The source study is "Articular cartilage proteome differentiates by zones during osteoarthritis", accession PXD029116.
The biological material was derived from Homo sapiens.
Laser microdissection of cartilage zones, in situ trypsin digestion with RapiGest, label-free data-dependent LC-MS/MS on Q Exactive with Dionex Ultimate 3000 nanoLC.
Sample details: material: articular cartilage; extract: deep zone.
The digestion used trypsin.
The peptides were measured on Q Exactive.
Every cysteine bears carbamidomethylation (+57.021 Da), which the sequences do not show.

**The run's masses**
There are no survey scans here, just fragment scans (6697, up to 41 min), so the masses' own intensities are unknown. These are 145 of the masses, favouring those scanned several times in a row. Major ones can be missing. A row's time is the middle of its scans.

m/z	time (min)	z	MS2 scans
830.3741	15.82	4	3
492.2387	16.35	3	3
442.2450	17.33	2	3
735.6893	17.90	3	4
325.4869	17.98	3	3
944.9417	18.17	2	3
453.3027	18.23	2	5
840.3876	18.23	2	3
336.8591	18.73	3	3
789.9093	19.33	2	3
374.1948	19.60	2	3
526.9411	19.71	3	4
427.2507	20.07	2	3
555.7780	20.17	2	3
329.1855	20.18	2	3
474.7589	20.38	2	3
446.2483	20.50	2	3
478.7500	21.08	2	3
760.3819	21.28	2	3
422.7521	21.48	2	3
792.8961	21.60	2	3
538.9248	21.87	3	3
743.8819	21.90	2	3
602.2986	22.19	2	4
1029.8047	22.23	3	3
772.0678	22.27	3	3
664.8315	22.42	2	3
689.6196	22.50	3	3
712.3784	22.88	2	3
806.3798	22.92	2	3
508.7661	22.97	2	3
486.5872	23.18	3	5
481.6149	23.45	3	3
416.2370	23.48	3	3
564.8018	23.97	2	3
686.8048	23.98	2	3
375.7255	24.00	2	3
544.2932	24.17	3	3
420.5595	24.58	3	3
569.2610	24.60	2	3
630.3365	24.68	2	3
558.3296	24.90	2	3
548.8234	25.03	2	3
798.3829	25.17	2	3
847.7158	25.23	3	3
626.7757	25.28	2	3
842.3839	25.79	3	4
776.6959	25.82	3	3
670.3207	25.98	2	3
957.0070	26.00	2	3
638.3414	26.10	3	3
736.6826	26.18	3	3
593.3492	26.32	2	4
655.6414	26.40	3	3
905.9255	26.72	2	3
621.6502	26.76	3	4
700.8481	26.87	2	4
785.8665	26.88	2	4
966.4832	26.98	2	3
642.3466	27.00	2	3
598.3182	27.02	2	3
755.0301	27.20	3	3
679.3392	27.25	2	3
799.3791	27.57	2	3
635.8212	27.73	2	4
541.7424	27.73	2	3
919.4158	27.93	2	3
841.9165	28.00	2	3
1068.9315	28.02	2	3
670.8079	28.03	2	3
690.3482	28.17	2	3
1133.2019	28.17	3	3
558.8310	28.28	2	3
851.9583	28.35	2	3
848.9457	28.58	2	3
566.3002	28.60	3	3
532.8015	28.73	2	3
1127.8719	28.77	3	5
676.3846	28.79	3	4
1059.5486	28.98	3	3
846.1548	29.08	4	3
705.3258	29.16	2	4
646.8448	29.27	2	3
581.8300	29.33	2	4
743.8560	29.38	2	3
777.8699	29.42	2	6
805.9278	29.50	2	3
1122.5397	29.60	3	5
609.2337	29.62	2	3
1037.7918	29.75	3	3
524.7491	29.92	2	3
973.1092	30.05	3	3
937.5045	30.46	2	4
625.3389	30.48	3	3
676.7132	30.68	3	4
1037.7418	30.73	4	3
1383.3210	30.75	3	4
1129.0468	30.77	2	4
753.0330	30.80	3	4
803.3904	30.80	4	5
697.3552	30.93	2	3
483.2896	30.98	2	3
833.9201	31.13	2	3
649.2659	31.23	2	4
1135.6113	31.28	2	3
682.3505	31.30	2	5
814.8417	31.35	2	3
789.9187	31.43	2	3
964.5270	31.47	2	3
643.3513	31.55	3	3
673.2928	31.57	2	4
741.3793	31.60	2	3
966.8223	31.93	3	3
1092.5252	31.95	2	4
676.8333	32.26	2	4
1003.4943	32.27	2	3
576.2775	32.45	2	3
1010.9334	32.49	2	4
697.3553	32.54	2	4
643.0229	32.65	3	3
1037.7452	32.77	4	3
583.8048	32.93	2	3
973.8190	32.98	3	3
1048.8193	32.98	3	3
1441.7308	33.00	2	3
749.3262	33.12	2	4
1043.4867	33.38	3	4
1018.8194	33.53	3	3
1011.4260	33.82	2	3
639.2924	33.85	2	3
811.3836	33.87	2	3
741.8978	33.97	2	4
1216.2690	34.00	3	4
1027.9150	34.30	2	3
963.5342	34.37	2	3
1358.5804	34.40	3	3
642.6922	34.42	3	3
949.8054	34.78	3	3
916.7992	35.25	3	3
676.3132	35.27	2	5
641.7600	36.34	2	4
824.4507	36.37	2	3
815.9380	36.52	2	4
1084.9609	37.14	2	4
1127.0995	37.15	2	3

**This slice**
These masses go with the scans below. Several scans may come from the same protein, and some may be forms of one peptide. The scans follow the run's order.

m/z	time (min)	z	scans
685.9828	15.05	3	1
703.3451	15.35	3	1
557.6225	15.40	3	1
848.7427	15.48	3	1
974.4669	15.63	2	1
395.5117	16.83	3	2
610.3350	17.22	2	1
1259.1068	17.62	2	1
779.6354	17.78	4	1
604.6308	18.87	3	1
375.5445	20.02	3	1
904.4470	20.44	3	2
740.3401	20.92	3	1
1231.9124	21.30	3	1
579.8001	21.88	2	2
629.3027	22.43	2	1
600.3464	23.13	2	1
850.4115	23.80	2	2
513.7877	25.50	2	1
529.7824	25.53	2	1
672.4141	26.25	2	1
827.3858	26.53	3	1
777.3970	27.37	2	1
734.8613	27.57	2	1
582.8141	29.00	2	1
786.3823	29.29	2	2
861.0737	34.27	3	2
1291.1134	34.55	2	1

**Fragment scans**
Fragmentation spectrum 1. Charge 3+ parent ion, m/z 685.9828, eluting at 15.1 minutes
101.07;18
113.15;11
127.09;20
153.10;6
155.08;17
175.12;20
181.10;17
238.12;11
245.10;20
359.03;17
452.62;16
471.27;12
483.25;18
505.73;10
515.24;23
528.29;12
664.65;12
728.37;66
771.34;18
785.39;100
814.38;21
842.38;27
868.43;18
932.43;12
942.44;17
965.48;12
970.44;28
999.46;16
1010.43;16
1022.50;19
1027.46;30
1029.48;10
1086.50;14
Assignments: 175.12 y1 +R | 471.27 y5 | 528.29 y6 +G | 728.37 y8 +P(+15.99)S | 785.39 y9 +G | 932.43 y10 +M(+15.99) | 1029.48 y11 +P | 515.24 y11(2+) | 1086.50 y12 +G | 771.34 b8 | 842.38 b9 +A | 970.44 b10 +Q | 1027.46 b11 +G | 868.43 y10-CH4SO | 965.48 y11-CH4SO | 483.25 y11-CH4SO(2+) | 1022.50 y12-CH4SO | 1010.43 b11-NH3 | 505.73 b11-NH3(2+) | 101.07 a1 | 814.38 a9 | 942.44 a10 | 999.46 a11 | 664.65 parent-CH4SO(3+) | 127.09 GP-CO internal | 155.08 GP internal | 245.10 PM(+15.99) internal
Sequence: QGDRGEAGAQGPM(+15.99)GP(+15.99)SGPAGAR (prob. 25%); QGDRGEAGAQGP(+15.99)MGP(+15.99)SGPAGAR (prob. 10%)
Localization is not certain.
Protein: Collagen alpha-1(II) chain (COL2A1, P02458), if the peptide is right

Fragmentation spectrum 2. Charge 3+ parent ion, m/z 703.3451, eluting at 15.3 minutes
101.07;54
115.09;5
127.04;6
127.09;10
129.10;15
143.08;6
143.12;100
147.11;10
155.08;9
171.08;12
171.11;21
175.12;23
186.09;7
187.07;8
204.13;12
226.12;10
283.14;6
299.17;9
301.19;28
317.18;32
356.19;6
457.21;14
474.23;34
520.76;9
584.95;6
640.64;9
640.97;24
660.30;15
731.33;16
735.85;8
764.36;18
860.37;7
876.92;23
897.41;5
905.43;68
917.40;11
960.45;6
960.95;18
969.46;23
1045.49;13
Assignments: 175.12 y1 +R | 474.23 y4 +P(+15.99)GE | 660.30 y6 +GE | 731.33 y7 +A | 860.37 y8 +E | 917.40 y9 +G | 1045.49 y10 +K | 735.85 y14(2+) | 764.36 y15(2+) +G | 876.92 y17(2+) +PQ | 905.43 y18(2+) +G | 969.46 y19(2+) +Q | 171.11 b2 +GI | 299.17 b3 +Q | 356.19 b4 +G | 457.21 y4-NH3 | 960.45 y19-H2O(2+) | 960.95 y19-NH3(2+) | 143.12 a2 | 127.09 GP-CO internal | 143.08 P(+15.99)G-CO internal | 155.08 GP internal | 171.08 P(+15.99)G internal | 186.09 QG internal | 187.07 GE internal | 226.12 PQ internal | 283.14 QGP internal | 101.07 imm(Q)
Sequence: GIQGPQGPRGDKGEAGEP(+15.99)GER (prob. 70%)
Protein: Collagen alpha-1(II) chain (COL2A1, P02458), if the peptide is right

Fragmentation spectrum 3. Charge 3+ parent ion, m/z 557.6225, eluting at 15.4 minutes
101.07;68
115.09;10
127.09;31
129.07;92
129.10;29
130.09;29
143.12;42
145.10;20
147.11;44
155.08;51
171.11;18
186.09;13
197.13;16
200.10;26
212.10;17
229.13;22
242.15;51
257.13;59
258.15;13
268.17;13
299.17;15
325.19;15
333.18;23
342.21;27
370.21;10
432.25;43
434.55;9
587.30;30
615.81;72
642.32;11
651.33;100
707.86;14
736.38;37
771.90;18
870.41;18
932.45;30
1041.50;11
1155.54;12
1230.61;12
Assignments: 147.11 y1 +K | 333.18 y3 +GE | 432.25 y4 +V | 932.45 y9 | 587.30 y11(2+) +P(+15.99)K | 1230.61 y12 +G | 615.81 y12(2+) | 651.33 y13(2+) +A | 707.86 y14(2+) +I | 736.38 y15(2+) +G | 771.90 y16(2+) +A | 129.07 b2 +GA | 200.10 b3 +A | 257.13 b4 +G | 370.21 b5 +I | 129.10 y1-H2O | 130.09 y1-NH3 | 258.15 y2-H2O | 642.32 y13-H2O(2+) | 101.07 a2 | 229.13 a4 | 342.21 a5 | 143.12 GI-CO internal | 171.11 GI internal | 242.15 P(+15.99)K internal | 299.17 GP(+15.99)K internal
Sequence: GAAGIAGP(+15.99)KGDRGDVGEK (prob. 75%)
Protein: Collagen alpha-1(II) chain (COL2A1, P02458), if the peptide is right

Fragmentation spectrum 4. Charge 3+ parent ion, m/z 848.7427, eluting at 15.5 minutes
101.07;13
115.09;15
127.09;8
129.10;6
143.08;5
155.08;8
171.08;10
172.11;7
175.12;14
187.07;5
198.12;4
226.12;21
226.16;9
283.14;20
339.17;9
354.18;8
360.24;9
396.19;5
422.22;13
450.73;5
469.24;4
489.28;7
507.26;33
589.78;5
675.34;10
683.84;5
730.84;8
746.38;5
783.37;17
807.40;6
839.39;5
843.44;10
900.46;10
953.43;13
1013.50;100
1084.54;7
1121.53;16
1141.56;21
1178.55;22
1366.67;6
Assignments: 175.12 y1 +R | 360.24 y3 +GK | 489.28 y4 +E | 675.34 y6 +GE | 746.38 y7 +A | 843.44 y8 +P | 422.22 y8(2+) | 900.46 y9 +G | 450.73 y9(2+) | 1013.50 y10 +P(+15.99) | 507.26 y10(2+) | 1084.54 y11 +A | 1141.56 y12 +G | 1366.67 y14 +PQ | 683.84 y14(2+) | 187.07 b2 +GE | 783.37 b8 | 953.43 b10 +P(+15.99)G | 1121.53 b12 +PA | 1178.55 b13 +G | 589.78 b13(2+) | 730.84 b16(2+) +PQG | 172.11 y3-NH3(2+) | 127.09 GP-CO internal | 143.08 P(+15.99)G-CO internal | 155.08 GP internal | 171.08 P(+15.99)G internal | 198.12 PQ-CO internal | 226.12 PQ internal | 226.16 PK internal | 283.14 QGP internal | 339.17 P(+15.99)GPA internal | 354.18 AGPQ internal | 396.19 P(+15.99)GPAG internal | 101.07 imm(Q)
Sequence: GEQGPKGEP(+15.99)GPAGPQGAP(+15.99)GPAGEEGKR (prob. 70%)
Protein: Collagen alpha-1(II) chain (COL2A1, P02458), if the peptide is right

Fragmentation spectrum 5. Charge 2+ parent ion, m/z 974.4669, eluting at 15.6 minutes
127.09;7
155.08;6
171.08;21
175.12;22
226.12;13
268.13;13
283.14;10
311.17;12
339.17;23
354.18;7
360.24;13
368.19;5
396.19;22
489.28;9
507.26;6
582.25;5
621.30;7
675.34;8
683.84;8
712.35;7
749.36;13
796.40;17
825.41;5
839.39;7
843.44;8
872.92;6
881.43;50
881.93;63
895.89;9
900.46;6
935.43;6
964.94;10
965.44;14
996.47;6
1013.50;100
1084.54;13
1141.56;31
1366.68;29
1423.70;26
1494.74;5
Assignments: 175.12 y1 +R | 360.24 y3 +GK | 489.28 y4 +E | 675.34 y6 +GE | 843.44 y8 +PA | 900.46 y9 +G | 1013.50 y10 +P(+15.99) | 507.26 y10(2+) | 1084.54 y11 +A | 1141.56 y12 +G | 1366.68 y14 +PQ | 683.84 y14(2+) | 1423.70 y15 +G | 712.35 y15(2+) | 1494.74 y16 +A | 796.40 y17(2+) +P | 881.43 y19(2+) +P(+15.99)G | 582.25 b7 | 935.43 b11 | 996.47 y10-NH3 | 872.92 y19-NH3(2+) | 127.09 GP-CO internal | 155.08 GP internal | 171.08 P(+15.99)G internal | 226.12 PQ internal | 268.13 P(+15.99)GP internal | 283.14 GPQ internal | 339.17 P(+15.99)GPA internal | 354.18 AGPQ internal | 396.19 P(+15.99)GPAG internal | 881.93 y19(2+) isotope
Sequence: GEP(+15.99)GPAGPQGAP(+15.99)GPAGEEGKR (prob. 75%)
Protein: Collagen alpha-1(II) chain (COL2A1, P02458), if the peptide is right

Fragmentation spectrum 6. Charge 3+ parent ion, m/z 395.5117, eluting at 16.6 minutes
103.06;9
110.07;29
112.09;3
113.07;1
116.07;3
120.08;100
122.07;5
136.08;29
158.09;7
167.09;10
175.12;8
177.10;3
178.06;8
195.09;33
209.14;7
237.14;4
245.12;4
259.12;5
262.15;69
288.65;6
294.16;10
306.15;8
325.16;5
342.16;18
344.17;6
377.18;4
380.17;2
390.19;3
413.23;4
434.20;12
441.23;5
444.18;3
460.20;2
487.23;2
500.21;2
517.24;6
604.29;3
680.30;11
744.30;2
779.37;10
Assignments: 175.12 y1 +R | 262.15 y2 +S | 377.18 y3 +N(+0.98) | 434.20 y4 +G | 744.30 y6 +YM(+15.99) | 342.16 b3 +FGH | 441.23 b4 +V | 604.29 b5 +Y | 158.09 y1-NH3 | 245.12 y2-NH3 | 517.24 y5-CH4SO | 680.30 y6-CH4SO | 779.37 y7-CH4SO | 177.10 a2 | 413.23 a4 | 167.09 GH-CO internal | 195.09 GH internal | 209.14 HV-CO internal | 237.14 HV internal | 294.16 GHV internal | 110.07 imm(H) | 112.09 imm(R-NH3) | 120.08 imm(F) | 136.08 imm(Y)
Sequence: FGHVYM(+15.99)GN(+0.98)SR (prob. 99%)
Protein: Cartilage intermediate layer protein 1 (CILP, O75339)

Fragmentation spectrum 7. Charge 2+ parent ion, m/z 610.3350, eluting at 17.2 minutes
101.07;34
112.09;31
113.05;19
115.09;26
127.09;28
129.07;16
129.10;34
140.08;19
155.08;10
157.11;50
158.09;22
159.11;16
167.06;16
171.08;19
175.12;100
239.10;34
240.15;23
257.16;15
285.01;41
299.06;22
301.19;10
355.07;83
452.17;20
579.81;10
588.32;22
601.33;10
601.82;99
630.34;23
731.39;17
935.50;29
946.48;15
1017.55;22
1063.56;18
Assignments: 175.12 y1 +R | 935.50 y8 | 1063.56 y9 +Q | 630.34 b5 | 731.39 b6 +T | 946.48 b8 +QS | 157.11 y1-H2O | 158.09 y1-NH3 | 257.16 y2-NH3 | 601.33 parent-H2O(2+) | 601.82 parent-NH3(2+) | 101.07 imm(Q) | 112.09 imm(R-NH3)
Sequence: RQTMLTQSVR (prob. 99%)
Protein: Cartilage intermediate layer protein 1 (CILP, O75339)

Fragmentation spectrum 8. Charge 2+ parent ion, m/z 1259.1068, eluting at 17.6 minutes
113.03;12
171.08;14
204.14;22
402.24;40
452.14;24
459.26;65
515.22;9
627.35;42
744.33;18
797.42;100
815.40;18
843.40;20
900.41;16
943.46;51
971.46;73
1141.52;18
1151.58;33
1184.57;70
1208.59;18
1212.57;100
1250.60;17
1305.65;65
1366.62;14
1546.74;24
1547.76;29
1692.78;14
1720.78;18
Assignments: 204.14 y2 +GK | 402.24 y4 +PT | 459.26 y5 +G | 627.35 y7 +PA | 797.42 y9 +P(+15.99)G | 1151.58 y13 | 1208.59 y14 +G | 1305.65 y15 +P | 1546.74 y18 +P(+15.99)GA | 515.22 b5 | 744.33 b8 +TGA | 843.40 b9 +V | 900.41 b10 +G | 971.46 b11 +A | 1141.52 b13 +P(+15.99)G | 1212.57 b14 +A | 1720.78 b20 | 815.40 a9 | 943.46 a11 | 1184.57 a14 | 1250.60 parent-NH3(2+) | 171.08 P(+15.99)G internal
Sequence: GDRGETGAVGAP(+15.99)GAPGPP(+15.99)GSP(+15.99)GPAGPTGK (prob. 70%)
Protein: Collagen alpha-1(II) chain (COL2A1, P02458), if the peptide is right

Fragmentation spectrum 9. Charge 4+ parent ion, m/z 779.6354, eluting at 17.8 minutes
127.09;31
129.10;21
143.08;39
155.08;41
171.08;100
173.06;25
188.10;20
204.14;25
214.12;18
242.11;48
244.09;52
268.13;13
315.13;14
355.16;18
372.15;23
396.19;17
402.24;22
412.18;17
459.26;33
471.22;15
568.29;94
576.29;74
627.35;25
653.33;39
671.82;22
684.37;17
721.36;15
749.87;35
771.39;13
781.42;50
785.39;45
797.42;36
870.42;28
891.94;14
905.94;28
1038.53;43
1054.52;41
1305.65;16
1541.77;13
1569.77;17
Assignments: 204.14 y2 +GK | 402.24 y4 +PT | 459.26 y5 +G | 627.35 y7 +PA | 684.37 y8 +G | 797.42 y9 +P(+15.99) | 1054.52 y12 +P(+15.99)GS | 576.29 y13(2+) +P | 1305.65 y15 +PG | 653.33 y15(2+) | 173.06 b2 +DG | 244.09 b3 +A | 315.13 b4 +A | 372.15 b5 +G | 471.22 b6 +V | 671.82 b15(2+) | 721.36 b16(2+) +V | 749.87 b17(2+) +G | 1569.77 b18 +A | 785.39 b18(2+) | 870.42 b20(2+) +P(+15.99)G | 905.94 b21(2+) +A | 129.10 y1-H2O | 1541.77 a18 | 127.09 PG-CO internal | 143.08 AA internal | 155.08 PG internal | 171.08 P(+15.99)G internal | 242.11 GAP(+15.99) internal | 268.13 GPP(+15.99) internal | 355.16 PP(+15.99)GS internal | 396.19 P(+15.99)GAPG internal
Sequence: DGAAGVKGDRGETGAVGAP(+15.99)GAPGPP(+15.99)GSP(+15.99)GPAGPTGK (prob. 25%); DGAAGVKGDRGETGAVGAP(+15.99)GAP(+15.99)GPPGSP(+15.99)GPAGPTGK (prob. 25%); DGAAGVKGDRGETGAVGAP(+15.99)GAP(+15.99)GPP(+15.99)GSPGPAGPTGK (prob. 25%)
Localization is not certain.
Protein: Collagen alpha-1(II) chain (COL2A1, P02458), if the peptide is right

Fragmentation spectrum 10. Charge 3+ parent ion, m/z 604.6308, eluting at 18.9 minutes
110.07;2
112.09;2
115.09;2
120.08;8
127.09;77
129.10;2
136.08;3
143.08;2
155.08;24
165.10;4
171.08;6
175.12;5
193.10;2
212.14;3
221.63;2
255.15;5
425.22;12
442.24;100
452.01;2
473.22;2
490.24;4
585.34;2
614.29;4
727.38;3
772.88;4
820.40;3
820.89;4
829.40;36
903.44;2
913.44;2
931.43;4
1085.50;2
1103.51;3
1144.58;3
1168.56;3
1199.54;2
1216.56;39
Assignments: 175.12 y1 +R | 165.10 y3(2+) +GP | 442.24 y4 +P(+15.99) | 221.63 y4(2+) | 614.29 y6 +GD | 727.38 y7 +L | 913.44 y9 +GE | 1168.56 y12 +GPT | 772.88 y15(2+) +GYR | 829.40 y16(2+) +P(+15.99) | 155.08 b2 +GP | 1085.50 b11 | 255.15 y2-NH3 | 425.22 y4-NH3 | 820.40 y16-H2O(2+) | 820.89 y16-NH3(2+) | 127.09 a2 | 143.08 P(+15.99)G-CO internal | 171.08 P(+15.99)G internal | 490.24 P(+15.99)GYR internal | 112.09 imm(R-NH3) | 136.08 imm(Y)
Sequence: GPP(+15.99)GYRGPTGELGDP(+15.99)GPR (prob. 90%)
Protein: Collagen alpha-3(IX) chain (COL9A3, Q14050)

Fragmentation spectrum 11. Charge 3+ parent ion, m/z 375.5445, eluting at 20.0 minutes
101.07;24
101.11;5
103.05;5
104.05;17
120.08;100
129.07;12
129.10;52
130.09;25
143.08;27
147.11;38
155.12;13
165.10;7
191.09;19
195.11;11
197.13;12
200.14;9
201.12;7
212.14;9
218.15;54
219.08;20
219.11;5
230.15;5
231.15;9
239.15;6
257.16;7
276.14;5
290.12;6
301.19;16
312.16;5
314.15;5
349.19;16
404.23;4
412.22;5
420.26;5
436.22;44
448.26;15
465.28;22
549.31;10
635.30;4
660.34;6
Assignments: 147.11 y1 +K | 218.15 y2 +A | 349.19 y3 +M | 436.22 y4 +S | 549.31 y5 +I | 230.15 b2 +KT | 301.19 b3 +A | 448.26 b4 +F | 129.10 y1-H2O | 130.09 y1-NH3 | 200.14 y2-H2O | 201.12 y2-NH3 | 660.34 y6-NH3 | 212.14 b2-H2O | 101.11 a1 | 420.26 a4 | 191.09 SM-CO internal | 219.08 SM internal | 219.11 AF internal | 276.14 FQ internal | 290.12 SMA internal | 101.07 imm(Q) | 104.05 imm(M) | 120.08 imm(F)
Sequence: KTAFQISMAK (prob. 99%)
Protein: Cartilage intermediate layer protein 1 (CILP, O75339)

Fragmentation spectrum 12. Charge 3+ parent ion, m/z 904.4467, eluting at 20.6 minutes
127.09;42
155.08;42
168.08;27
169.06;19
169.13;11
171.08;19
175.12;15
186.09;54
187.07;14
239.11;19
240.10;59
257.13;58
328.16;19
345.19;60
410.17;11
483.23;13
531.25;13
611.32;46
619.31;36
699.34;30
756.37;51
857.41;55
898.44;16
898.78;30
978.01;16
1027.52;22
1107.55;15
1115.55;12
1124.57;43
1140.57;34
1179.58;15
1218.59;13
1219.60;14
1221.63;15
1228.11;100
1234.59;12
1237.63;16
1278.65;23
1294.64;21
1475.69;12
Assignments: 175.12 y1 +R | 345.19 y3 +P(+15.99)G | 531.25 y5 +GE | 699.34 y7 +PA | 756.37 y8 +G | 857.41 y9 +T | 1027.52 y11 +GL | 1124.57 y12 +P | 1221.63 y13 +P | 611.32 y13(2+) | 1278.65 y14 +G | 978.01 y21(2+) | 1107.55 y24(2+) +SGD | 1228.11 y27(2+) +P(+15.99)GA | 186.09 b2 +QG | 257.13 b3 +A | 328.16 y3-NH3 | 1219.60 y27-NH3(2+) | 168.08 b2-H2O | 169.06 b2-NH3 | 239.11 b3-H2O | 240.10 b3-NH3 | 410.17 b5-NH3 | 898.44 parent-H2O(3+) | 898.78 parent-NH3(3+) | 127.09 GP-CO internal | 155.08 GP internal | 171.08 P(+15.99)G internal | 187.07 GE internal
Sequence: QGAP(+15.99)GASGDRGPP(+15.99)GPVGPPGLTGPAGEP(+15.99)GR (prob. 20%); QGAP(+15.99)GASGDRGPPGPVGPP(+15.99)GLTGPAGEP(+15.99)GR (prob. 15%)
Localization is not certain.
Protein: Collagen alpha-1(II) chain (COL2A1, P02458), if the peptide is right

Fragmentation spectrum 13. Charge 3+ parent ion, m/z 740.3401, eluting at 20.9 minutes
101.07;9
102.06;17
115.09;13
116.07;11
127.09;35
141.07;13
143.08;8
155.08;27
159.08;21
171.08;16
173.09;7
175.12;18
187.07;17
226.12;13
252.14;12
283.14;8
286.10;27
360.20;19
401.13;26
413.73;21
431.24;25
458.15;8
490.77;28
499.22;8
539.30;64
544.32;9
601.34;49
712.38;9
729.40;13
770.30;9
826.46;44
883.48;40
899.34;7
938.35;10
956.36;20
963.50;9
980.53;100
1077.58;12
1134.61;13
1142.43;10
Assignments: 175.12 y1 +R | 360.20 y3 +GQ | 431.24 y4 +A | 544.32 y5 +L | 601.34 y6 +G | 729.40 y7 +Q | 826.46 y8 +P | 413.73 y8(2+) | 883.48 y9 +G | 980.53 y10 +P | 490.77 y10(2+) | 1077.58 y11 +P | 539.30 y11(2+) | 1134.61 y12 +G | 187.07 b2 +GE | 956.36 b11 | 1142.43 b13 +EG | 712.38 y7-NH3 | 963.50 y10-NH3 | 938.35 b11-H2O | 159.08 a2 | 127.09 GP-CO internal | 143.08 P(+15.99)G-CO internal | 155.08 GP internal | 171.08 P(+15.99)G internal | 226.12 PQ internal | 252.14 GPP internal | 283.14 GPQ internal | 286.10 P(+15.99)GD internal | 401.13 P(+15.99)GDD internal | 458.15 P(+15.99)GDDG internal | 499.22 PSGAEG internal | 101.07 imm(Q) | 102.06 imm(E)
Sequence: GEP(+15.99)GDDGPSGAEGPPGPQGLAGQR (prob. 70%)
Protein: Collagen alpha-1(II) chain (COL2A1, P02458), if the peptide is right

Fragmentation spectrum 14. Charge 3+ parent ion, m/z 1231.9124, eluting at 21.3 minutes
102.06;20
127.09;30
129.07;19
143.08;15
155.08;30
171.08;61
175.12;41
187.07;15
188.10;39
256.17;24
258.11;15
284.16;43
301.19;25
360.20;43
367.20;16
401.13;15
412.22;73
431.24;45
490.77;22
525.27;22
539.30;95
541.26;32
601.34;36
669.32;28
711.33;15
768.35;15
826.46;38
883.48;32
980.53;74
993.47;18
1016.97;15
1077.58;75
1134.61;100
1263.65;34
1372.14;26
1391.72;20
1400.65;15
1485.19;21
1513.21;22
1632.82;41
Assignments: 175.12 y1 +R | 360.20 y3 +GQ | 431.24 y4 +A | 601.34 y6 +GL | 826.46 y8 +PQ | 883.48 y9 +G | 980.53 y10 +P | 490.77 y10(2+) | 1077.58 y11 +P | 539.30 y11(2+) | 1134.61 y12 +G | 1263.65 y13 +E | 1391.72 y15 +GA | 1632.82 y18 +GPS | 1016.97 y22(2+) | 1372.14 y29(2+) | 1400.65 y30(2+) +G | 1513.21 y33(2+) +GPA | 129.07 b2 +AG | 258.11 b3 +E | 541.26 b6 +P(+15.99)GL | 669.32 b7 +Q | 127.09 GP-CO internal | 143.08 P(+15.99)G-CO internal | 155.08 GP internal | 171.08 P(+15.99)G internal | 187.07 GE internal | 284.16 P(+15.99)GL internal | 401.13 P(+15.99)GDD internal | 412.22 P(+15.99)GLQ internal | 525.27 PP(+15.99)GEK internal | 102.06 imm(E)
Sequence: AGEP(+15.99)GLQGPAGPP(+15.99)GEKGEP(+15.99)GDDGPSGAEGPPGPQGLAGQR (prob. 35%)
Protein: Collagen alpha-1(II) chain (COL2A1, P02458), if the peptide is right

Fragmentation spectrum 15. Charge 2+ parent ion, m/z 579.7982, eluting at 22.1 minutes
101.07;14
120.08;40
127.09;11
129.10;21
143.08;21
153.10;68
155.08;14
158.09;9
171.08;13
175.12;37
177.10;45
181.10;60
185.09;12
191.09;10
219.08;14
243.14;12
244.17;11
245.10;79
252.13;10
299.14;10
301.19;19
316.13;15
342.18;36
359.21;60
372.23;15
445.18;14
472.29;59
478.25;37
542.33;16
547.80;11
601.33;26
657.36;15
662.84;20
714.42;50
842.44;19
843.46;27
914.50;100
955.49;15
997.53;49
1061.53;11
Assignments: 175.12 y1 +R | 359.21 y3 +PS | 472.29 y4 +I | 601.33 y5 +E | 714.42 y6 +L | 843.46 y7 +E | 914.50 y8 +A | 1061.53 y9 +M(+15.99) | 245.10 b2 +PM(+15.99) | 316.13 b3 +A | 445.18 b4 +E | 158.09 y1-NH3 | 342.18 y3-NH3 | 997.53 y9-CH4SO | 181.10 b2-CH4SO | 252.13 b3-CH4SO | 547.80 parent-CH4SO(2+) | 185.09 PS internal | 191.09 M(+15.99)A-CO internal | 219.08 M(+15.99)A internal | 243.14 EL internal
Sequence: PM(+15.99)AELEIPSR (prob. 90%); P(+15.99)MAELEIPSR (prob. 10%)
Localization is not certain.
Protein: Cartilage intermediate layer protein 1 (CILP, O75339)

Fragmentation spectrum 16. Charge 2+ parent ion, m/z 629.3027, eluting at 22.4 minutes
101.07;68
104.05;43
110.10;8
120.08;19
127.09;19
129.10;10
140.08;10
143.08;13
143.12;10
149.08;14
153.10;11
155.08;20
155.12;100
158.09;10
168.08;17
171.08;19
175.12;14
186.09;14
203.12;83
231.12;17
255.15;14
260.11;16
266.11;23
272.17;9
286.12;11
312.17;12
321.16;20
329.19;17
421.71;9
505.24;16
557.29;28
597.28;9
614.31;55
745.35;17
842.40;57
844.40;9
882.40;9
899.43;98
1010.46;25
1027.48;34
Assignments: 175.12 y1 +R | 272.17 y2 +P | 329.19 y3 +G | 557.29 y5 +PM | 614.31 y6 +G | 745.35 y7 +M | 842.40 y8 +P | 421.71 y8(2+) | 899.43 y9 +G | 1027.48 y10 +Q | 231.12 b2 +VM | 158.09 y1-NH3 | 255.15 y2-NH3 | 312.17 y3-NH3 | 597.28 y6-NH3 | 882.40 y9-NH3 | 1010.46 y10-NH3 | 203.12 a2 | 127.09 GP-CO internal | 155.08 GP internal | 186.09 QG internal | 260.11 MQ internal | 286.12 GPM internal | 101.07 imm(Q) | 104.05 imm(M)
Sequence: VMQGPMGPMGPR (prob. 99%)
Protein: Collagen alpha-1(II) chain (COL2A1, P02458)

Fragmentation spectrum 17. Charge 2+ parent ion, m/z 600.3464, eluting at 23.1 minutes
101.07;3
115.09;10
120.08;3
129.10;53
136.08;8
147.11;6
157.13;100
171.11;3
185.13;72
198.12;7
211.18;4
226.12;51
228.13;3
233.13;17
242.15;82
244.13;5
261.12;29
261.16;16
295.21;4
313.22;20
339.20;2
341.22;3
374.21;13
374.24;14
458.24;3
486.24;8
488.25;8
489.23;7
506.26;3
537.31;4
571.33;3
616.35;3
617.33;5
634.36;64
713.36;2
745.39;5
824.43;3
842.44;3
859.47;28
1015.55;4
Assignments: 147.11 y1 +K | 261.16 y2 +N | 374.24 y3 +L | 537.31 y4 +Y | 634.36 y5 +P | 859.47 y7 +PQ | 1015.55 y9 +GV | 185.13 b2 +AI | 242.15 b3 +G | 341.22 b4 +V | 129.10 y1-H2O | 244.13 y2-NH3 | 617.33 y5-NH3 | 745.39 y6-NH3 | 842.44 y7-NH3 | 157.13 a2 | 313.22 a4 | 171.11 IG internal | 198.12 PQ-CO internal | 226.12 PQ internal | 228.13 LN internal | 233.13 PY-CO internal | 261.12 PY internal | 374.21 PYL internal | 486.24 PQPY internal | 488.25 PYLN internal | 713.36 PQPYLN internal | 101.07 imm(Q) | 136.08 imm(Y)
Sequence: AIGVPQPYLNK (prob. 99%)
Protein: Cartilage intermediate layer protein 1 (CILP, O75339)

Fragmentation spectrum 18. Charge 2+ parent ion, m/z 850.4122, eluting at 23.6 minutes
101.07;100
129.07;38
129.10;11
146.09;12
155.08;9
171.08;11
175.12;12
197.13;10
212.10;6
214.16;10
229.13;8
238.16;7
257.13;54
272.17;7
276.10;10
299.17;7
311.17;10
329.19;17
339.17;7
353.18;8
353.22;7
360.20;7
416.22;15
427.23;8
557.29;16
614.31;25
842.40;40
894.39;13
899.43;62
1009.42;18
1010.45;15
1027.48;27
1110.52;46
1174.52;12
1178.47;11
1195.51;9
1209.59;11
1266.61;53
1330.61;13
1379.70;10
Relative to scan 16, the neutral mass is about 442.22 Da heavier. Recurring here: that scan's y1, y2, y3, y5, y6, y8, y9 and y10.
Assignments: 175.12 y1 +R | 272.17 y2 +P | 329.19 y3 +G | 557.29 y5 +PM | 614.31 y6 +G | 842.40 y8 +PM | 899.43 y9 +G | 1027.48 y10 +Q | 1174.52 y11 +M(+15.99) | 1330.61 y13 +GV | 129.07 b2 +GA | 257.13 b3 +Q | 427.23 b5 +LG | 1110.52 y11-CH4SO | 1209.59 y12-CH4SO | 1266.61 y13-CH4SO | 1379.70 y14-CH4SO | 353.18 b4-NH3 | 101.07 a2 | 229.13 a3 | 155.08 GP internal | 276.10 M(+15.99)Q internal | 299.17 QLG internal
Sequence: GAQLGVM(+15.99)QGPMGPMGPR (prob. 99%)
Protein: Collagen alpha-1(II) chain (COL2A1, P02458)

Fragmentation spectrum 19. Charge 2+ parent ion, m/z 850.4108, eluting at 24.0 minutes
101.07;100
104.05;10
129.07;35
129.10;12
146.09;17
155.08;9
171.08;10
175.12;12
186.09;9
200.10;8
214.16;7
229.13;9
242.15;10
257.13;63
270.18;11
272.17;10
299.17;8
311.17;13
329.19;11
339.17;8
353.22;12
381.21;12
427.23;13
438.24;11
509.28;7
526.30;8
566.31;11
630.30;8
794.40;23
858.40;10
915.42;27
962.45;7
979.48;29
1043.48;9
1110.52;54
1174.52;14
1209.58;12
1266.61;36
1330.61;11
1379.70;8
Same precursor as scan 18 and at about the same time. A modification may sit on another residue here, which would move the fragments between the two sites. Shared peaks include that scan's b2, b3, b5, y1, y2, y3, y11 and y13.
Assignments: 175.12 y1 +R | 272.17 y2 +P | 329.19 y3 +G | 630.30 y6 +GPM(+15.99) | 858.40 y8 +PM | 915.42 y9 +G | 1043.48 y10 +Q | 1174.52 y11 +M | 1330.61 y13 +GV | 129.07 b2 +GA | 257.13 b3 +Q | 427.23 b5 +LG | 526.30 b6 +V | 509.28 y5-CH4SO | 566.31 y6-CH4SO | 794.40 y8-CH4SO | 979.48 y10-CH4SO | 1110.52 y11-CH4SO | 1209.58 y12-CH4SO | 1266.61 y13-CH4SO | 1379.70 y14-CH4SO | 101.07 a2 | 229.13 a3 | 155.08 GP internal | 186.09 QG internal | 200.10 AQ internal | 214.16 QL-CO internal | 242.15 QL internal | 270.18 LGV internal | 299.17 QLG internal | 104.05 imm(M)
Sequence: GAQLGVMQGPMGPM(+15.99)GPR (prob. 50%); GAQLGVMQGPMGP(+15.99)MGPR (prob. 45%)
Localization is not certain.
Protein: Collagen alpha-1(II) chain (COL2A1, P02458)

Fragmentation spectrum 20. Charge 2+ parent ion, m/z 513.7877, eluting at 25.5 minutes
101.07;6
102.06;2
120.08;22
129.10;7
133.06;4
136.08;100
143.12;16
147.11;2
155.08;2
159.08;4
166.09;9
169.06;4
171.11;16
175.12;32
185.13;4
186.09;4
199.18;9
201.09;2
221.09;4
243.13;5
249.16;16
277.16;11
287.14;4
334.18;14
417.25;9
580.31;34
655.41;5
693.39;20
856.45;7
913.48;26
Assignments: 175.12 y1 +R | 417.25 y3 +LE | 580.31 y4 +Y | 693.39 y5 +L | 856.45 y6 +Y | 913.48 y7 +G | 171.11 b2 +LG | 334.18 b3 +Y | 287.14 y2-NH3 | 143.12 a2 | 221.09 GY internal | 243.13 LE internal | 249.16 YL-CO internal | 277.16 YL internal | 102.06 imm(E) | 136.08 imm(Y)
Sequence: LGYLYLER (prob. 99%)
Protein: Chondroadherin-like protein (CHADL, Q6NUI6)

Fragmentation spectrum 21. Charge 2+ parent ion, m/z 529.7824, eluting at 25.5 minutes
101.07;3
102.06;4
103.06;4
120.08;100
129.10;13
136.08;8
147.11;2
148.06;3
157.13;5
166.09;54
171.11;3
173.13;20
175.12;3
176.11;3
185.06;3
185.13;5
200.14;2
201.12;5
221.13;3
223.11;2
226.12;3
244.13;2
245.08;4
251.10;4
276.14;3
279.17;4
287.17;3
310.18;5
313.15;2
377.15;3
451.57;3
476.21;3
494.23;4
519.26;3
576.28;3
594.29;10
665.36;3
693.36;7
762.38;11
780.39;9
Assignments: 166.09 y1 +F | 279.17 y2 +L | 200.14 b2 +KA | 287.17 b3 +S | 594.29 b6 +YSG | 693.36 b7 +V | 780.39 b8 +S | 519.26 b5-H2O | 576.28 b6-H2O | 762.38 b8-H2O | 665.36 a7 | 173.13 SL-CO internal | 201.12 SL internal | 223.11 SY-CO internal | 226.12 SGV-H2O internal | 244.13 SGV internal | 251.10 SY internal | 120.08 imm(F) | 136.08 imm(Y)
Sequence: KASYSGVSLF (prob. 99%)
Protein: Decorin (DCN, P07585)

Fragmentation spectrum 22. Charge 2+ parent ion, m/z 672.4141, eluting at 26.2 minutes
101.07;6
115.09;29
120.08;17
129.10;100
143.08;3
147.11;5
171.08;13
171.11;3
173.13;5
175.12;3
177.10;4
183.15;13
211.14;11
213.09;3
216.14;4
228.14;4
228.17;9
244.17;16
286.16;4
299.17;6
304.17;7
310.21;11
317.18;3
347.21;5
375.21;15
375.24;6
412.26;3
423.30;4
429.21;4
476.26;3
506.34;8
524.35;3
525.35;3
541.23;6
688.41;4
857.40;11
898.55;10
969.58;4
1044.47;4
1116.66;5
Assignments: 147.11 y1 +K | 244.17 y2 +P | 375.21 y3 +M | 476.26 y4 +T | 688.41 y6 +VL | 898.55 y8 +PI | 969.58 y9 +A | 1116.66 y10 +F | 228.17 b2 +VK | 375.24 b3 +F | 129.10 y1-H2O | 211.14 b2-NH3 | 310.21 PIV internal | 347.21 KFA internal | 423.30 PIVL internal | 524.35 PIVLT internal | 120.08 imm(F)
Sequence: VKFAPIVLTMPK (prob. 99%)
Protein: Cartilage intermediate layer protein 1 (CILP, O75339)

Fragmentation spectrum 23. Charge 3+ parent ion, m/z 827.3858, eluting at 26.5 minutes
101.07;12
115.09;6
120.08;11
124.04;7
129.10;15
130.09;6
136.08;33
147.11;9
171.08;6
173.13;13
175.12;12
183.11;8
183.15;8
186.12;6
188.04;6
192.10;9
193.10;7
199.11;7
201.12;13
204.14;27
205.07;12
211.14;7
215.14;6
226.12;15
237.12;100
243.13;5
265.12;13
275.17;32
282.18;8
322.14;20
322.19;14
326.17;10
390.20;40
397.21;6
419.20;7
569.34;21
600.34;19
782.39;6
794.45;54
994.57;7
Assignments: 147.11 y1 +K | 204.14 y2 +G | 275.17 y3 +A | 390.20 y4 +N(+0.98) | 600.34 y6 +PL | 782.39 y14(2+) | 265.12 b2 +TY | 322.14 b3 +G | 129.10 y1-H2O | 130.09 y1-NH3 | 186.12 y2-H2O | 237.12 a2 | 173.13 VT-CO internal | 183.11 VT-H2O internal | 183.15 PL-CO internal | 201.12 VT internal | 205.07 GM(+15.99) internal | 211.14 PL internal | 326.17 PLN(+0.98) internal | 397.21 PLN(+0.98)A internal | 419.20 DFR internal | 120.08 imm(F) | 136.08 imm(Y)
Sequence: TYGM(+15.99)FSVDFRDEVTSEPLN(+0.98)AGK (prob. 90%)
Protein: Cartilage intermediate layer protein 1 (CILP, O75339)

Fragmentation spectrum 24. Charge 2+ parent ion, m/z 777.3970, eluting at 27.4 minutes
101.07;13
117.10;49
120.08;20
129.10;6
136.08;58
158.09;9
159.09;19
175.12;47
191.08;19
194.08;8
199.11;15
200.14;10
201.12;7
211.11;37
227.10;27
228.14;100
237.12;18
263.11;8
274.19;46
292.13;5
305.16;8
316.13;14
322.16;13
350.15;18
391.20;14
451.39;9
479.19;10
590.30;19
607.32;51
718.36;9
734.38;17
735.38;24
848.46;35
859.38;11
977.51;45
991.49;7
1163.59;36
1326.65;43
Assignments: 175.12 y1 +R | 607.32 y5 | 735.38 y6 +Q | 848.46 y7 +I | 977.51 y8 +E | 1163.59 y9 +W | 1326.65 y10 +Y | 228.14 b2 +VQ | 391.20 b3 +Y | 158.09 y1-NH3 | 305.16 y2-NH3 | 590.30 y5-NH3 | 718.36 y6-NH3 | 211.11 b2-NH3 | 200.14 a2 | 292.13 QY internal | 316.13 WE internal | 322.16 YW-CO internal | 350.15 YW internal | 479.19 YWE internal | 101.07 imm(Q) | 120.08 imm(F) | 136.08 imm(Y) | 159.09 imm(W)
Sequence: VQYWEIQPSTFR (prob. 99%)
Protein: Decorin (DCN, P07585)

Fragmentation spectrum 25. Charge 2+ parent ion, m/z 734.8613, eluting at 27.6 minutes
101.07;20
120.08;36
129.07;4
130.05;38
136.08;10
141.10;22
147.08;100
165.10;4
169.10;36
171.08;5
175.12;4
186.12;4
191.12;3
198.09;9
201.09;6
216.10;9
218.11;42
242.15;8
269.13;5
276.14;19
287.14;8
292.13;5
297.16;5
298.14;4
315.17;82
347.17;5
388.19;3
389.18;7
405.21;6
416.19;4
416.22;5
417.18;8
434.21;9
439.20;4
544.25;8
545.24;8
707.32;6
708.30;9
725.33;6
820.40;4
Assignments: 147.08 y1 +Q | 218.11 y2 +A | 315.17 y3 +P | 416.22 y4 +T | 216.10 b2 +QS | 287.14 b3 +A | 434.21 b4 +F | 725.33 b6 +QY | 129.07 y1-H2O | 130.05 y1-NH3 | 201.09 y2-NH3 | 297.16 y3-H2O | 298.14 y3-NH3 | 198.09 b2-H2O | 269.13 b3-H2O | 416.19 b4-H2O | 417.18 b4-NH3 | 544.25 b5-H2O | 545.24 b5-NH3 | 707.32 b6-H2O | 708.30 b6-NH3 | 820.40 b7-H2O | 101.07 a1 | 141.10 PA-CO internal | 169.10 PA internal | 242.15 LQ internal | 276.14 FQ internal | 292.13 QY internal | 347.17 AFQ internal | 405.21 QYL internal | 439.20 FQY internal | 120.08 imm(F) | 136.08 imm(Y)
Sequence: QSAFQYLQSTPAQ (prob. 99%)
Protein: Cartilage intermediate layer protein 1 (CILP, O75339)

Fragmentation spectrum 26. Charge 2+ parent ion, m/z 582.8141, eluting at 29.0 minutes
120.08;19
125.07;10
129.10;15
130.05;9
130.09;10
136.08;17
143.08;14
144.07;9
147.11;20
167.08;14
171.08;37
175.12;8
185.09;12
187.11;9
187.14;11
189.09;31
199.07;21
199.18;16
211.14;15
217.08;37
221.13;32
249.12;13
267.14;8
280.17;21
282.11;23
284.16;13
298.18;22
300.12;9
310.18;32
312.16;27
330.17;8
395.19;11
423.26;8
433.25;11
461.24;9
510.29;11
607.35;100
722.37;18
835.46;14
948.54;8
Assignments: 147.11 y1 +K | 310.18 y2 +Y | 423.26 y3 +L | 510.29 y4 +S | 607.35 y5 +P | 722.37 y6 +D | 835.46 y7 +L | 948.54 y8 +L | 217.08 b2 +DT | 330.17 b3 +L | 129.10 y1-H2O | 130.09 y1-NH3 | 199.07 b2-H2O | 312.16 b3-H2O | 189.09 a2 | 167.08 PS-H2O internal | 185.09 PS internal | 280.17 PSL-H2O internal | 282.11 DPS-H2O internal | 298.18 PSL internal | 300.12 DPS internal | 461.24 PSLY internal | 136.08 imm(Y)
Sequence: DTLLDPSLYK (prob. 99%)
Protein: Cartilage intermediate layer protein 1 (CILP, O75339)

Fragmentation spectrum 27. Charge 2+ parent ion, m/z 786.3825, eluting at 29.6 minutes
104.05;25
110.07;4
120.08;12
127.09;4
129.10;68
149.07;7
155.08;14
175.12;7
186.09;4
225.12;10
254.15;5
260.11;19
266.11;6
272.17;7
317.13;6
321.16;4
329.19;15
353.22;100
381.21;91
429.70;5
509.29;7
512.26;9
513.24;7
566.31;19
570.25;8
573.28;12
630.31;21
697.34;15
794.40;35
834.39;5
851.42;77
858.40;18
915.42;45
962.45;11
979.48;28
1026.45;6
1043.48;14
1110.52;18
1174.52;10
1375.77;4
Relative to scan 18, this peptide measures about 128.06 Da lighter. Recurring here: that scan's y1, y2, y3 and y11.
Assignments: 175.12 y1 +R | 272.17 y2 +P | 329.19 y3 +G | 573.28 y5 +P(+15.99)M | 630.31 y6 +G | 858.40 y8 +PM | 429.70 y8(2+) | 915.42 y9 +G | 1043.48 y10 +Q | 1174.52 y11 +M | 1026.45 y10-NH3 | 225.12 b2-NH3 | 381.21 b4-NH3 | 512.26 b5-NH3 | 697.34 b7-NH3 | 127.09 GP-CO internal | 155.08 GP internal | 186.09 QG internal | 260.11 MQ internal | 317.13 MQG internal | 104.05 imm(M)
Sequence: QLGVMQGPMGP(+15.99)MGPR (prob. 55%); QLGVMQGPMGPM(+15.99)GPR (prob. 45%)
Localization is not certain.
Protein: Collagen alpha-1(II) chain (COL2A1, P02458)

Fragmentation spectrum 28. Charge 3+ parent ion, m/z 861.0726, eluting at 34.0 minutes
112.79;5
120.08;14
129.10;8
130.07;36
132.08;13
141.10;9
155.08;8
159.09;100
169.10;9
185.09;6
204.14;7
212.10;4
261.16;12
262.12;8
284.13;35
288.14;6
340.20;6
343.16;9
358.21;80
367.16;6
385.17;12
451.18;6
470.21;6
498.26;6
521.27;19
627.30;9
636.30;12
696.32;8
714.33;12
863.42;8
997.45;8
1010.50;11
Assignments: 204.14 y2 +GK | 261.16 y3 +G | 358.21 y4 +P | 521.27 y5 +Y | 636.30 y6 +D | 863.42 y8 +NI | 1010.50 y9 +F | 169.10 b2 +PA | 284.13 b3 +D | 385.17 b4 +T | 498.26 b5 +L | 627.30 b6 +E | 714.33 b7 +S | 997.45 b10 +PGE | 129.10 y1-H2O | 340.20 y4-H2O | 367.16 b4-H2O | 696.32 b7-H2O | 141.10 a2 | 155.08 PG internal | 185.09 SP internal | 212.10 PGG internal | 262.12 FN internal | 288.14 WT internal | 343.16 NID internal | 470.21 PGEW internal | 120.08 imm(F) | 159.09 imm(W)
Sequence: PADTLESPGEWTTWFNIDYPGGK (prob. 99%)
Protein: Cartilage intermediate layer protein 1 (CILP, O75339)

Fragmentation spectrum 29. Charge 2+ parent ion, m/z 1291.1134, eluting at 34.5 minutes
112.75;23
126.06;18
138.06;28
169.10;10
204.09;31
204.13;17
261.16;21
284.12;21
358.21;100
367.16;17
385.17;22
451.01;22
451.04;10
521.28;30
Same neutral mass as scan 28, at another charge. Recurring here: that scan's b2, b3, b4, y2, y3, y4 and y5.
Assignments: 204.13 y2 +GK | 261.16 y3 +G | 358.21 y4 +P | 521.28 y5 +Y | 169.10 b2 +PA | 284.12 b3 +D | 385.17 b4 +T | 367.16 b4-H2O
Sequence: PADTLESPGEWTTWFNIDYPGGK (prob. 90%)
Protein: Cartilage intermediate layer protein 1 (CILP, O75339)

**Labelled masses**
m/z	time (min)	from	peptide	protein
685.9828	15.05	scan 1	QGDRGEAGAQGPM(+15.99)GP(+15.99)SGPAGAR (only a guess)	COL2A1, if the peptide is right
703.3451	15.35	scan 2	GIQGPQGPRGDKGEAGEP(+15.99)GER (uncertain)	COL2A1, if the peptide is right
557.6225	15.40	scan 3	GAAGIAGP(+15.99)KGDRGDVGEK (uncertain)	COL2A1, if the peptide is right
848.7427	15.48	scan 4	GEQGPKGEP(+15.99)GPAGPQGAP(+15.99)GPAGEEGKR (uncertain)	COL2A1, if the peptide is right
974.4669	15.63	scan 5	GEP(+15.99)GPAGPQGAP(+15.99)GPAGEEGKR (uncertain)	COL2A1, if the peptide is right
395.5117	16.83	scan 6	FGHVYM(+15.99)GN(+0.98)SR	CILP
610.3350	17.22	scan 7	RQTMLTQSVR	CILP
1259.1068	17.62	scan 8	GDRGETGAVGAP(+15.99)GAPGPP(+15.99)GSP(+15.99)GPAGPTGK (uncertain)	COL2A1, if the peptide is right
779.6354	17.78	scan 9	DGAAGVKGDRGETGAVGAP(+15.99)GAPGPP(+15.99)GSP(+15.99)GPAGPTGK (only a guess)	COL2A1, if the peptide is right
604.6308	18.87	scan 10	GPP(+15.99)GYRGPTGELGDP(+15.99)GPR	COL9A3
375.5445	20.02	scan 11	KTAFQISMAK	CILP
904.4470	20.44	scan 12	QGAP(+15.99)GASGDRGPP(+15.99)GPVGPPGLTGPAGEP(+15.99)GR (only a guess)	COL2A1, if the peptide is right
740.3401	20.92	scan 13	GEP(+15.99)GDDGPSGAEGPPGPQGLAGQR (uncertain)	COL2A1, if the peptide is right
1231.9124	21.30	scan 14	AGEP(+15.99)GLQGPAGPP(+15.99)GEKGEP(+15.99)GDDGPSGAEGPPGPQGLAGQR (only a guess)	COL2A1, if the peptide is right
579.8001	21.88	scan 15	PM(+15.99)AELEIPSR (site uncertain)	CILP
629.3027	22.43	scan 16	VMQGPMGPMGPR	COL2A1
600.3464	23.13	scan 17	AIGVPQPYLNK	CILP
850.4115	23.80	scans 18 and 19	GAQLGVM(+15.99)QGPMGPMGPR	COL2A1
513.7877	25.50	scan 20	LGYLYLER	CHADL
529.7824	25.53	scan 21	KASYSGVSLF	DCN
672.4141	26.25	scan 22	VKFAPIVLTMPK	CILP
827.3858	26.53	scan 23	TYGM(+15.99)FSVDFRDEVTSEPLN(+0.98)AGK	CILP
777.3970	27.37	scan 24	VQYWEIQPSTFR	DCN
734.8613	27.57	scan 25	QSAFQYLQSTPAQ	CILP
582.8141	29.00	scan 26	DTLLDPSLYK	CILP
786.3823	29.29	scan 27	QLGVMQGPMGP(+15.99)MGPR (site uncertain)	COL2A1
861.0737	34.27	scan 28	PADTLESPGEWTTWFNIDYPGGK	CILP
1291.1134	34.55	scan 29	PADTLESPGEWTTWFNIDYPGGK	CILP

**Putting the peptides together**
- Scans 6, 7, 11, 15, 17, 22, 23, 25, 26, 28 and 29: 10 peptides of Cartilage intermediate layer protein 1 (CILP, O75339). These scans cover residues 22-31, 46-68, 280-291, 347-356, 507-516, 597-606, 656-677, 846-856, 871-880 and 1127-1139 of its 1184 residues.
- Scans 16, 18, 19 and 27: 3 peptides of Collagen alpha-1(II) chain (COL2A1, P02458). These scans cover residues 193-209 of its 1487 residues. Scans 1, 2, 3, 4, 5, 8, 9, 12, 13 and 14 may belong here too.
- Scans 21 and 24: 2 peptides of Decorin (DCN, P07585). These scans cover residues 321-330 and 334-345 of its 359 residues.